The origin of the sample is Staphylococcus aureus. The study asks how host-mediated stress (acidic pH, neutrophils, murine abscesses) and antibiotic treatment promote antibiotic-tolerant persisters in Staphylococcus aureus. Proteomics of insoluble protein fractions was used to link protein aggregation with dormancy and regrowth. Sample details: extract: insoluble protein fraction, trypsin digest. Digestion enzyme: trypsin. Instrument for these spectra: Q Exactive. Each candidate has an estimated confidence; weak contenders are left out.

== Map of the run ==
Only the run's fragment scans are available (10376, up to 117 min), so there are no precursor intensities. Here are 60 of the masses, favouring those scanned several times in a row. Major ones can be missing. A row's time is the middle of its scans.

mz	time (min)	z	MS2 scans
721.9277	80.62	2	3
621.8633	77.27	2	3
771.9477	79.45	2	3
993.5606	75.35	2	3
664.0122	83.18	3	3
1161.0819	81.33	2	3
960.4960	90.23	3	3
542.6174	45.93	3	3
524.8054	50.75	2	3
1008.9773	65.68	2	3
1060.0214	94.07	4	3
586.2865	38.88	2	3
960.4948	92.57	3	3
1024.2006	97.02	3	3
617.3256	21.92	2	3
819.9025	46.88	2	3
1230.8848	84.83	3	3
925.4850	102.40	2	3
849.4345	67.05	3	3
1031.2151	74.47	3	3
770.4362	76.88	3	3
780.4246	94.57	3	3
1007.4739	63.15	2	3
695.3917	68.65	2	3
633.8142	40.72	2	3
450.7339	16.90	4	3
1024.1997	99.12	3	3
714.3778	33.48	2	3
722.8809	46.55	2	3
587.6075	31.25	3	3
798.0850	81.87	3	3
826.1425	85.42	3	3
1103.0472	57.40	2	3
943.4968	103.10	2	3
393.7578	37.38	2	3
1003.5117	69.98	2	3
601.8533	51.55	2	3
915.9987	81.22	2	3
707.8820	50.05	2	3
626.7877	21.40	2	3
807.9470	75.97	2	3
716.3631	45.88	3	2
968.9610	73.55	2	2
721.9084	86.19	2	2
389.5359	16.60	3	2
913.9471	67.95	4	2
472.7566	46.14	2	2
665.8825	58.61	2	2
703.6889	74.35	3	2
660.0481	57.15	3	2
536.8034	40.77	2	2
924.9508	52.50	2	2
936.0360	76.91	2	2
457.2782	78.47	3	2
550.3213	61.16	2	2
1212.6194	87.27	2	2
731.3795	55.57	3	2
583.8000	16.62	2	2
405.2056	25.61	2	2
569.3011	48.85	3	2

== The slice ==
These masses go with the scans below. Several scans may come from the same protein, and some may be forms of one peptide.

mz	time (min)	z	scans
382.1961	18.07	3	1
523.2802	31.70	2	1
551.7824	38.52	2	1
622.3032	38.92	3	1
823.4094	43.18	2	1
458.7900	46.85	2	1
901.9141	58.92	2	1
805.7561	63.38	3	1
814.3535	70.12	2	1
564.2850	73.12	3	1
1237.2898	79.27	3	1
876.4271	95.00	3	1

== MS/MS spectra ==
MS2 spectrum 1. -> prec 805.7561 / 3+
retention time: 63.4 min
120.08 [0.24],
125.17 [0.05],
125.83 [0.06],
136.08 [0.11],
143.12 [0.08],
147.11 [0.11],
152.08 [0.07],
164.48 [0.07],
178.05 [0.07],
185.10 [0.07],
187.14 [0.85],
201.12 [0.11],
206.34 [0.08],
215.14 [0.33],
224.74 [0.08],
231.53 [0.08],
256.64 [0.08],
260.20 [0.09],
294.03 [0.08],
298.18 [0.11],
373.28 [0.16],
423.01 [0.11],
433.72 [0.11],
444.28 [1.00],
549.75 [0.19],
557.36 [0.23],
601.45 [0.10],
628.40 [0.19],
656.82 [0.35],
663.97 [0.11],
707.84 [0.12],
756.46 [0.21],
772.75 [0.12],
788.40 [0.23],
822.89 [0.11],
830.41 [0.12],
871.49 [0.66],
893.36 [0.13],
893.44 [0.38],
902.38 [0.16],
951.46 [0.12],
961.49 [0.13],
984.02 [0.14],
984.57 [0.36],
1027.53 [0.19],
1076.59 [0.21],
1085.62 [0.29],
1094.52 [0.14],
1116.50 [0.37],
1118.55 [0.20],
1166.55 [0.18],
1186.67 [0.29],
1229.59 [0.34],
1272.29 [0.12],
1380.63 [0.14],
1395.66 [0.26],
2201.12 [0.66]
Peptide call: TLFSTHYHELTTLDQALPSLK (very high)
Fragment assignments: immonium F at 120.08, immonium Y at 136.08, y1 at 147.11, a2 at 187.14, int(SL) at 201.12, b2 at 215.14, y2 at 260.20, int(LPS) at 298.18, y4 at 444.28, b9-H2O++ at 549.75, y5 at 557.36, y6 at 628.40, b11-H2O++ at 656.82, y7 at 756.46, b14++ at 830.41, y8 at 871.49, y17++ at 984.02, y9 at 984.57, y18++ at 1027.53, y10 at 1085.62, b9 at 1116.50, y11 at 1186.67, b10 at 1229.59, y19 at 2201.12

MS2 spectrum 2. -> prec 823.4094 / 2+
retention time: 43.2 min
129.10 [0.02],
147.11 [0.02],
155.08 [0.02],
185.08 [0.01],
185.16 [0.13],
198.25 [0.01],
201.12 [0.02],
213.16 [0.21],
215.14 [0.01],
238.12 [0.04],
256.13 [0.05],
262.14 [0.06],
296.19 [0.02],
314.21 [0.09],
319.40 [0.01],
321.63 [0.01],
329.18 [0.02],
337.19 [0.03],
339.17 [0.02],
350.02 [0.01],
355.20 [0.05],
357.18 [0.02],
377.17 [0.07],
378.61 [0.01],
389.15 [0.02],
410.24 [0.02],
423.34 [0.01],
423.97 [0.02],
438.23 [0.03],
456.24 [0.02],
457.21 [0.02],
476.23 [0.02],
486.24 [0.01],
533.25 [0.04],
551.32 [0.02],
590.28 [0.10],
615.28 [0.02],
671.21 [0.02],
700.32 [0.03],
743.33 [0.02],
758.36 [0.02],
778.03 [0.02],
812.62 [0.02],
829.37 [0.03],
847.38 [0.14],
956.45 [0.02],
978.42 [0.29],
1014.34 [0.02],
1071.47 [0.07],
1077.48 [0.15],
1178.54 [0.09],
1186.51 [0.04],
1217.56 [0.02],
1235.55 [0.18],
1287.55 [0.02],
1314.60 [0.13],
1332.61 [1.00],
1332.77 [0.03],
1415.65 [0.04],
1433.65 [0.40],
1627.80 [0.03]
Peptide call: IVTPGTVMEQGGVDDK (very high)
Fragment assignments: y1-H2O at 129.10, y1 at 147.11, int(PG) at 155.08, a2 at 185.16, int(VT) at 201.12, b2 at 213.16, int(TPG-H2O) at 238.12, int(TPG) at 256.13, y2 at 262.14, b3-H2O at 296.19, b3 at 314.21, int(VTPG) at 355.20, int(TPGT) at 357.18, y3 at 377.17, int(MEQ) at 389.15, y4 at 476.23, int(PGTVM) at 486.24, y5 at 533.25, b6-H2O at 551.32, y6 at 590.28, int(PGTVME) at 615.28, y7-H2O at 700.32, y8-H2O at 829.37, y8 at 847.38, y9 at 978.42, y10 at 1077.48, y11 at 1178.54, y12 at 1235.55, y13-H2O at 1314.60, y13 at 1332.61, y14-H2O at 1415.65, y14 at 1433.65

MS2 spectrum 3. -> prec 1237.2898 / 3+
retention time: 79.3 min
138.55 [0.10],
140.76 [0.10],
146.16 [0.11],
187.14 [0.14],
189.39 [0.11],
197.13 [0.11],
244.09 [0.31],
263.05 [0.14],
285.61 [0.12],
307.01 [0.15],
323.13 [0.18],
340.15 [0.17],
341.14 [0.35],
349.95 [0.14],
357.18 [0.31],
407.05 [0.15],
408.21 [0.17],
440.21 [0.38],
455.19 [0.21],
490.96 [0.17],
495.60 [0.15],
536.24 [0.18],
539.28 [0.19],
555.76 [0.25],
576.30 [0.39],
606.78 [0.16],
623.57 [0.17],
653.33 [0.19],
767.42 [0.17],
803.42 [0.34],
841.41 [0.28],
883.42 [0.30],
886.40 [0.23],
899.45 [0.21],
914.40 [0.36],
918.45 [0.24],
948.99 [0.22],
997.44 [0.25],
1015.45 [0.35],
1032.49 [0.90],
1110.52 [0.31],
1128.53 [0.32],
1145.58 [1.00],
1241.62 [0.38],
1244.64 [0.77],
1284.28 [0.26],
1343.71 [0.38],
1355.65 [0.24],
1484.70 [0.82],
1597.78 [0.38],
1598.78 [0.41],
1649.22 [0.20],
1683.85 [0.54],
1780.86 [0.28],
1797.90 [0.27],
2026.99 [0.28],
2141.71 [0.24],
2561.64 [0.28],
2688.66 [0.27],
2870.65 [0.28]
Peptide call: VTHFNDEATLLNEITTINPNEVVINDNISDNLK (very high)
Fragment assignments: int(NE) at 244.09, int(PNE) at 341.14, int(LNE) at 357.18, int(PNEV) at 440.21, int(NPNE) at 455.19, int(PNEVV) at 539.28, b10-H2O++ at 555.76, y5 at 576.30, y7 at 803.42, a8 at 886.40, y16++ at 899.45, b8 at 914.40, y8 at 918.45, b9-H2O at 997.44, b9 at 1015.45, y9 at 1032.49, b10-H2O at 1110.52, b10 at 1128.53, y10 at 1145.58, b11 at 1241.62, y11 at 1244.64, y12 at 1343.71, b12 at 1355.65, b13 at 1484.70, b14 at 1597.78, b14 isotope at 1598.78, y15 at 1683.85, y16-NH3 at 1780.86, y16 at 1797.90, b18 at 2026.99

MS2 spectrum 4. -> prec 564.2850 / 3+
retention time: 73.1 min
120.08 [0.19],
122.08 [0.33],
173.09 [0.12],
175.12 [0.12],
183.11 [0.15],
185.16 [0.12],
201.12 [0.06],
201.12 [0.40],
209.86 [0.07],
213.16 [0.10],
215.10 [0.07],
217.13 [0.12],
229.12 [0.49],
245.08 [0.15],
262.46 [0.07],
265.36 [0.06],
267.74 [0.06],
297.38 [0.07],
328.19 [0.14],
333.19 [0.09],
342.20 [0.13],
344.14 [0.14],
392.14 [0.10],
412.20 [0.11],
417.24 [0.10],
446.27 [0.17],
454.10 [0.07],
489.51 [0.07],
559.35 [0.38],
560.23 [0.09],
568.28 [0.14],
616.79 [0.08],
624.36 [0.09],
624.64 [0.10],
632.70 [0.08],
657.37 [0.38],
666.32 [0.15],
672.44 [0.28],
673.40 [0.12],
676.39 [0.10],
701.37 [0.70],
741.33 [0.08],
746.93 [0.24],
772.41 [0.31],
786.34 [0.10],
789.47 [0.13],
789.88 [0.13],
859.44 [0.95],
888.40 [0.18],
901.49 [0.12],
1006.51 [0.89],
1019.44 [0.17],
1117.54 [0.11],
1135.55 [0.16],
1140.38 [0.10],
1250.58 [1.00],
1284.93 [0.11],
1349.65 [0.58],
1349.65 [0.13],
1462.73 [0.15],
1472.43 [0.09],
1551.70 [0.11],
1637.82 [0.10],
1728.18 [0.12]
Peptide call: LDIVDEFSAHFIER (very high)
Fragment assignments: immonium F at 120.08, y1 at 175.12, int(IV-CO) at 185.16, a2 at 201.12, int(IV) at 213.16, int(VD) at 215.10, b2 at 229.12, int(DE) at 245.08, int(DIV) at 328.19, b3 at 342.20, int(VDE) at 344.14, int(DEF) at 392.14, y3 at 417.24, y9++ at 568.28, y10-H2O++ at 616.79, y11-H2O++ at 666.32, y5 at 701.37, y6 at 772.41, y7 at 859.44, y8 at 1006.51, y9-H2O at 1117.54, y9 at 1135.55, y10 at 1250.58, y11 at 1349.65, y12 at 1462.73

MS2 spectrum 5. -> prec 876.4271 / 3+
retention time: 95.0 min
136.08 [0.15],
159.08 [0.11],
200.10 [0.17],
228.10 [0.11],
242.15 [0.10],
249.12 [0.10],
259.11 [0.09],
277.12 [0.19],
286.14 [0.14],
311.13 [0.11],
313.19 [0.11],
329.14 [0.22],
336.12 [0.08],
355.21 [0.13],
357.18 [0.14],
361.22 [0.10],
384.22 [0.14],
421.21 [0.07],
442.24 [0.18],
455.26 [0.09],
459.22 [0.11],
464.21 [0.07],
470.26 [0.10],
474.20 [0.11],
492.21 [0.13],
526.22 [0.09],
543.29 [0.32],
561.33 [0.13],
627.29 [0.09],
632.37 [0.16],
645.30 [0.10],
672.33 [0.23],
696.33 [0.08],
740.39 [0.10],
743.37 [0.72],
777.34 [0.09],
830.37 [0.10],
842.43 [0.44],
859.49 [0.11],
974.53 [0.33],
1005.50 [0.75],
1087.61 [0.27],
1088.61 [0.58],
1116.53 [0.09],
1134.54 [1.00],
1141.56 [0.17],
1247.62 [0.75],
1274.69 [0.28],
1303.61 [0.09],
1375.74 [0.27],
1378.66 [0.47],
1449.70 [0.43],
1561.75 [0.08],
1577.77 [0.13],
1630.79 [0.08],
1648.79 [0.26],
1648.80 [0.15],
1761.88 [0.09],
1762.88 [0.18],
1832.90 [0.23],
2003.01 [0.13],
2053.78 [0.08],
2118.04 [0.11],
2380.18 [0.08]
Peptide call: GTSTYDGLALAQAMIEYVAETSHAK (very high)
Fragment assignments: immonium Y at 136.08, b2 at 159.08, int(AQ) at 200.10, b3-H2O at 228.10, int(GLA) at 242.15, int(DGL) at 286.14, int(LAQ) at 313.19, b4-H2O at 329.14, int(YDG) at 336.12, y3 at 355.21, int(DGLA) at 357.18, int(ALAQ) at 384.22, y4 at 442.24, b5-H2O at 492.21, y5 at 543.29, y6 at 672.33, y7 at 743.37, b8-H2O at 777.34, y8 at 842.43, y9 at 1005.50, y10-H2O at 1116.53, y10 at 1134.54, y11 at 1247.62, y12 at 1378.66, y13 at 1449.70, y14 at 1577.77, y15-H2O at 1630.79, y15 at 1648.80, y16 at 1761.88, y16 isotope at 1762.88, y17 at 1832.90, y19 at 2003.01, y20 at 2118.04
Likely co-fragmented peptide: EFVTWLDNIASIVSR, 2+, precursor 875.46. Ions: b2 at 277.12, y3 at 361.22, y5 at 561.33, y6 at 632.37, y8 at 859.49, y9 at 974.53, y10 at 1087.61

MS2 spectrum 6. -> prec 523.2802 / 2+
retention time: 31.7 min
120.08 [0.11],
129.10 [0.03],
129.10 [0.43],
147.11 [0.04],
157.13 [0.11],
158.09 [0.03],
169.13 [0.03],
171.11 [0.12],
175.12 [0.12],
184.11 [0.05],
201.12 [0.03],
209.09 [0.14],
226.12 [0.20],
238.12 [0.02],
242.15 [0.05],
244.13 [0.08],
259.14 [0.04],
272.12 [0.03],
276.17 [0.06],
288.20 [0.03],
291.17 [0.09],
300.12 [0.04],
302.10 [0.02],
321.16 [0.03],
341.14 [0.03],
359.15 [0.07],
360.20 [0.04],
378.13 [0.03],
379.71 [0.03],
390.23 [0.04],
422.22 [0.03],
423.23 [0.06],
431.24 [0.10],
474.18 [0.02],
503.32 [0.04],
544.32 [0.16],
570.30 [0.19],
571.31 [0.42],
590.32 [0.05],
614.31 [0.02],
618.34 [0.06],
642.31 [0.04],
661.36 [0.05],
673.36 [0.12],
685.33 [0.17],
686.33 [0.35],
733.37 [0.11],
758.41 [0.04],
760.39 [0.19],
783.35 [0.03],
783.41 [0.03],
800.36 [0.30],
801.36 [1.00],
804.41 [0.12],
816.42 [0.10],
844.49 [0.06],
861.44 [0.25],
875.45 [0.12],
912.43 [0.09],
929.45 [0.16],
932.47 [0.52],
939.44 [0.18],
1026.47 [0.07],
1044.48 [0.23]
Peptide call: IGAADDLVSGK (very high)
Fragment assignments: y1-H2O at 129.10, y1 at 147.11, b2 at 171.11, b3 at 242.15, y3 at 291.17, y4 at 390.23, y5 at 503.32, y6 at 618.34, y7 at 733.37, y8 at 804.41, y9 at 875.45, y10 at 932.47

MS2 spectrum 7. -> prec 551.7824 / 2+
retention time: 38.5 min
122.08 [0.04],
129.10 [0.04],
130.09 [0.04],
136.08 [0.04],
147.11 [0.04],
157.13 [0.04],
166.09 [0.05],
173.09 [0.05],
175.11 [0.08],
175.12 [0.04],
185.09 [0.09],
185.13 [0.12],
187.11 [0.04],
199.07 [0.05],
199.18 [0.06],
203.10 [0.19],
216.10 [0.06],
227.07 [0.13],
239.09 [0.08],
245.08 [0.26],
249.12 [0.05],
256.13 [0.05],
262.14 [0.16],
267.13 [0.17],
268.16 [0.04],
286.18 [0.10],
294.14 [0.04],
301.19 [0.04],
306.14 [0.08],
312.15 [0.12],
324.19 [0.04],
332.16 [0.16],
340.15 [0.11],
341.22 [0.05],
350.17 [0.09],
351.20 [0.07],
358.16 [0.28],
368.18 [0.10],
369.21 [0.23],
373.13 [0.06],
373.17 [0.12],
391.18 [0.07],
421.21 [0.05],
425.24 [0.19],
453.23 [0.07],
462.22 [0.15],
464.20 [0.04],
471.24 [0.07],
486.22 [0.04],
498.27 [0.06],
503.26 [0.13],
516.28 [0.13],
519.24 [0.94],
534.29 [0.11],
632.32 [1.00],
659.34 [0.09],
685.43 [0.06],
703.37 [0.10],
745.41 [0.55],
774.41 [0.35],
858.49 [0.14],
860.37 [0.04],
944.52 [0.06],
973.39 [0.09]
Peptide call: EDIILGAEDK (very high)
Fragment assignments: y1-H2O at 129.10, y1-NH3 at 130.09, y1 at 147.11, b2-H2O at 227.07, b2 at 245.08, y2 at 262.14, b3-H2O at 340.15, b3 at 358.16, int(GAED) at 373.13, y3-H2O at 373.17, y3 at 391.18, b4-H2O at 453.23, y4 at 462.22, b4 at 471.24, y5 at 519.24, y6 at 632.32, y7 at 745.41, y8 at 858.49

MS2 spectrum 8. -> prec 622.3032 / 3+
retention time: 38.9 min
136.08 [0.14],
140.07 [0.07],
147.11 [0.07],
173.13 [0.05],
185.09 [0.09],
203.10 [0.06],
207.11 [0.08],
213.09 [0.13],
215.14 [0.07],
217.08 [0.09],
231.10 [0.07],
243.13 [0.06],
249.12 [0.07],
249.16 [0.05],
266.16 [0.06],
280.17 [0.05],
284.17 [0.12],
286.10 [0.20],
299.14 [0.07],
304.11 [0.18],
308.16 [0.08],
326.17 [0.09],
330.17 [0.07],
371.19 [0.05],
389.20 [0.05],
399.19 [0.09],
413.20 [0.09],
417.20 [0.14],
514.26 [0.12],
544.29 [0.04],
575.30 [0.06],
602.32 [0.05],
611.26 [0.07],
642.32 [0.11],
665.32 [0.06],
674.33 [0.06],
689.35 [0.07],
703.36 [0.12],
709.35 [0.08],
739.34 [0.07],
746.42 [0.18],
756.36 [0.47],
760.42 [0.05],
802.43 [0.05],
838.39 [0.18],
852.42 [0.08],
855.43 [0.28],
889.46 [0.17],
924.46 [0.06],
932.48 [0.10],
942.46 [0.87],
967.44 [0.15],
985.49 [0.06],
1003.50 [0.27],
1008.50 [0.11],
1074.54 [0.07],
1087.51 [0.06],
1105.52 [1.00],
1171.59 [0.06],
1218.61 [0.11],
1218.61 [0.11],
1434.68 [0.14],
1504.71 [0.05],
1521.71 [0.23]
Peptide call: ETLSSEIYSVNQTEHK (very high)
Fragment assignments: immonium Y at 136.08, y1 at 147.11, a2 at 203.10, y3++ at 207.11, b2-H2O at 213.09, int(TL) at 215.14, int(SE) at 217.08, b2 at 231.10, int(EI) at 243.13, y4-NH3++ at 249.12, y2-H2O at 266.16, y2 at 284.17, int(SSE-H2O) at 286.10, int(SSE) at 304.11, b3-H2O at 326.17, int(SEI) at 330.17, int(TLSS) at 389.20, b4-H2O at 413.20, int(LSSE) at 417.20, y4 at 514.26, y5 at 642.32, y11-H2O++ at 665.32, y11++ at 674.33, y6-NH3 at 739.34, y6 at 756.36, y7 at 855.43, y8-H2O at 924.46, y8 at 942.46, y9-H2O at 1087.51, y9 at 1105.52, y10 at 1218.61, y12 at 1434.68, y13 at 1521.71

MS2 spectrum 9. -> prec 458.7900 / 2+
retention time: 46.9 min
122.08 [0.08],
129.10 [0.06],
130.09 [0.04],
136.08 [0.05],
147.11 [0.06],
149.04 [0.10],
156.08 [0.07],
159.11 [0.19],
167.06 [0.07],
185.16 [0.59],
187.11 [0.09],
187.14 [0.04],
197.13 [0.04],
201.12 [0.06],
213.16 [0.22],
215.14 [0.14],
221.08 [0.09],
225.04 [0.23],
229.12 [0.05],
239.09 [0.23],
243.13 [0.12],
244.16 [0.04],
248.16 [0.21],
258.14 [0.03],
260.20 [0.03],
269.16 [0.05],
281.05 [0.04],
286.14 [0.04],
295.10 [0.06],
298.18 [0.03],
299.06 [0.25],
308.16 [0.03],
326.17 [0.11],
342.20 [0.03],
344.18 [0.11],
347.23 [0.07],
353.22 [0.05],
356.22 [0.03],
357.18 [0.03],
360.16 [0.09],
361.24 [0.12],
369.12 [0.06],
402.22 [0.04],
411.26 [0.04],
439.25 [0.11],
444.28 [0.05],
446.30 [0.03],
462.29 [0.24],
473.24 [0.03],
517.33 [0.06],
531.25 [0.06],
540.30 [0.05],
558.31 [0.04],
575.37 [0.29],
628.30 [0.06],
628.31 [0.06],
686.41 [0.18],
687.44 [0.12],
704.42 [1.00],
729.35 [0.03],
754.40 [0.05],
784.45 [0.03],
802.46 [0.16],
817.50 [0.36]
Peptide call: VLEITLTK (very high)
Fragment assignments: y1-H2O at 129.10, y1-NH3 at 130.09, y1 at 147.11, a2 at 185.16, int(IT-CO) at 187.14, int(IT-H2O) at 197.13, b2 at 213.16, int(IT) at 215.14, int(LE) at 243.13, y2 at 248.16, int(EIT-H2O) at 326.17, b3 at 342.20, int(EIT) at 344.18, int(LEI) at 356.22, y3 at 361.24, y4-H2O at 444.28, y4 at 462.29, y5 at 575.37, y6-H2O at 686.41, y6 at 704.42, y7 at 817.50

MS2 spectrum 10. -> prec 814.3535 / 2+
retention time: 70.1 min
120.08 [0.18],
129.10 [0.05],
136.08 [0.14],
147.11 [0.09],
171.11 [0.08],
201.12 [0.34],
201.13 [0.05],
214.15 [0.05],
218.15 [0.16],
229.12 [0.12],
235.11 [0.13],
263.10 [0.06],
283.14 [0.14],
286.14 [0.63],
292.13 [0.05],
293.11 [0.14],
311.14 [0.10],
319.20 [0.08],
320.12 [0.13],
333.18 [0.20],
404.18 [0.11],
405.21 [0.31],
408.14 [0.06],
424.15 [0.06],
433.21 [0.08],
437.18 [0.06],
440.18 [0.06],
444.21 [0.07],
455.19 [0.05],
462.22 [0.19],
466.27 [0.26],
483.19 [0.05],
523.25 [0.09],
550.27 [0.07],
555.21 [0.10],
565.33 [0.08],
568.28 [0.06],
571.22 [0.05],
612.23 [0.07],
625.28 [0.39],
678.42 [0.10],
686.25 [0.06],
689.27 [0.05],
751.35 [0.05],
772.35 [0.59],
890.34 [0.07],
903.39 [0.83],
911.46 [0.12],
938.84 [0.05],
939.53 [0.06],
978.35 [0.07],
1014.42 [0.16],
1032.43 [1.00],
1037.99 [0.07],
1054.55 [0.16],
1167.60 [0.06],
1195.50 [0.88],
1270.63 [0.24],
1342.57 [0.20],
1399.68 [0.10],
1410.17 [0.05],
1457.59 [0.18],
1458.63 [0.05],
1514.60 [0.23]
Peptide call: LGDFYEMFYEDAK (very high)
Fragment assignments: immonium F at 120.08, y1-H2O at 129.10, immonium Y at 136.08, y1 at 147.11, b2 at 171.11, y2-NH3 at 201.12, y2 at 218.15, int(DF-CO) at 235.11, int(DF) at 263.10, int(FY-CO) at 283.14, b3 at 286.14, int(YE) at 293.11, int(FY) at 311.14, int(GDF) at 320.12, y3 at 333.18, a4 at 405.21, int(YED) at 408.14, int(YEM) at 424.15, b4 at 433.21, int(FYE) at 440.18, y4-H2O at 444.21, y4 at 462.22, int(GDFY) at 483.19, int(DFYE) at 555.21, int(FYEM) at 571.22, y5 at 625.28, y6 at 772.35, y7 at 903.39, y8-H2O at 1014.42, y8 at 1032.43, y9 at 1195.50, y10 at 1342.57, y11 at 1457.59, y12 at 1514.60

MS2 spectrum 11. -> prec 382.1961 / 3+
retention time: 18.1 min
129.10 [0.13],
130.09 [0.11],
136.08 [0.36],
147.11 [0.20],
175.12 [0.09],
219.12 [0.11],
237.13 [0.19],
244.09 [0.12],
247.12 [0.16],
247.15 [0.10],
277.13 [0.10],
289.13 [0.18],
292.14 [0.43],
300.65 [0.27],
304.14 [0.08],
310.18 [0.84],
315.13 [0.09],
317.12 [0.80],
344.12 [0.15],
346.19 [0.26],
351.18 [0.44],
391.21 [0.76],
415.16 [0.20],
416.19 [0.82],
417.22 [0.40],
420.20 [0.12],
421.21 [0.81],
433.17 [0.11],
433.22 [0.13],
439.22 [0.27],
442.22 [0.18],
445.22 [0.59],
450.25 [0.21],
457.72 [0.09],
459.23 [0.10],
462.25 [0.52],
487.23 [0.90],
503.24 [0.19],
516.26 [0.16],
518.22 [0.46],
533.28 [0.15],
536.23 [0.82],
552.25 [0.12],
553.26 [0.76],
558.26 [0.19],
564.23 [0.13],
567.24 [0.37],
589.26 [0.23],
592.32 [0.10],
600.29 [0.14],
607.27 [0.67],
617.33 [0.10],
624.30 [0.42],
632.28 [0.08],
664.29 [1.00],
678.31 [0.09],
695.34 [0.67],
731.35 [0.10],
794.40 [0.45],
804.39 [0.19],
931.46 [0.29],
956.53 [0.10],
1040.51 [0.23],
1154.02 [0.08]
Peptide call: NVHVAANEYK (very high)
Fragment assignments: y1-H2O at 129.10, y1-NH3 at 130.09, immonium Y at 136.08, y1 at 147.11, int(VH) at 237.13, int(NE) at 244.09, y4++ at 277.13, y5-NH3++ at 304.14, y2 at 310.18, int(ANE) at 315.13, b3 at 351.18, y3-H2O at 421.21, b4-NH3 at 433.22, y3 at 439.22, b4 at 450.25, y8-NH3++ at 457.72, y4-NH3 at 536.23, y4 at 553.26, b6 at 592.32, y5-NH3 at 607.27, y5 at 624.30, y6-NH3 at 678.31, y6 at 695.34, y7 at 794.40, y8 at 931.46

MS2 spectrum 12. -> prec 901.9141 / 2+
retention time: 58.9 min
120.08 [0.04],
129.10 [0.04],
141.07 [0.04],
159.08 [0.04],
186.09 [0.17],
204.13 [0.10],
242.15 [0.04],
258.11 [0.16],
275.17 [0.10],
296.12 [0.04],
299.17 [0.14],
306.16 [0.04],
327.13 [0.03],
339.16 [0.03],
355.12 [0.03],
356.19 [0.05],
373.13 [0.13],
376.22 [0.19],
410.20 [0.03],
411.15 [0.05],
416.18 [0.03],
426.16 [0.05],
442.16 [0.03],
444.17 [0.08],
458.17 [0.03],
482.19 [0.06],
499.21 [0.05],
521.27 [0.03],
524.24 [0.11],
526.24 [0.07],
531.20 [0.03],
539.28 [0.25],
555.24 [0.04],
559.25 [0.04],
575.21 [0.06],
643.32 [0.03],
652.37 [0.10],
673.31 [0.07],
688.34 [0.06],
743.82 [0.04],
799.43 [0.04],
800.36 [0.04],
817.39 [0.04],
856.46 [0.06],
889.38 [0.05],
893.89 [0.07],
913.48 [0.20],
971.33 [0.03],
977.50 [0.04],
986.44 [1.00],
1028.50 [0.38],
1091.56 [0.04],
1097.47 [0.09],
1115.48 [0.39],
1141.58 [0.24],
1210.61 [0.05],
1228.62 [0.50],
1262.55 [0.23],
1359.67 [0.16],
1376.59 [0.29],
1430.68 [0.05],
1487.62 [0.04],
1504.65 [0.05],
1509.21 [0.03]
Peptide call: ANLQNFEPSEFGYMR (very high)
Fragment assignments: immonium F at 120.08, b2 at 186.09, int(LQ) at 242.15, b3 at 299.17, y2 at 306.16, int(NLQ) at 356.19, b4-NH3 at 410.20, b5-NH3 at 524.24, y4 at 526.24, y5 at 673.31, b6 at 688.34, y12-H2O++ at 743.82, b7-NH3 at 800.36, b7 at 817.39, y7 at 889.38, y8 at 986.44, y9-H2O at 1097.47, y9 at 1115.48, y10 at 1262.55, y11 at 1376.59, y12-NH3 at 1487.62, y12 at 1504.65

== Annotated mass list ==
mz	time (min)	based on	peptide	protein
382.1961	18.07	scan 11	NVHVAANEYK	mutS
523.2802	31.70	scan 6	IGAADDLVSGK	mutS
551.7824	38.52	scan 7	EDIILGAEDK	mutS
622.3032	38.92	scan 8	ETLSSEIYSVNQTEHK	mutS
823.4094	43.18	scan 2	IVTPGTVMEQGGVDDK	mutS
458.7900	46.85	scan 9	VLEITLTK	mutS
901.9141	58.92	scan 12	ANLQNFEPSEFGYMR	mutS
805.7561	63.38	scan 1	TLFSTHYHELTTLDQALPSLK	mutS
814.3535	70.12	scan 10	LGDFYEMFYEDAK	mutS
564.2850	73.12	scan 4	LDIVDEFSAHFIER	mutS
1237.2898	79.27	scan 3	VTHFNDEATLLNEITTINPNEVVINDNISDNLK	mutS
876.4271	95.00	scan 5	GTSTYDGLALAQAMIEYVAETSHAK	mutS

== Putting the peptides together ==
- Scans 1, 2, 3, 4, 5, 6, 7, 8, 9, 10, 11 and 12: 12 peptides of DNA mismatch repair protein MutS (mutS, P0C1S1). These scans cover residues 27-39, 44-51, 107-122, 151-183, 197-212, 307-320, 464-478, 497-506, 645-655 and 686-741 of its 872 residues.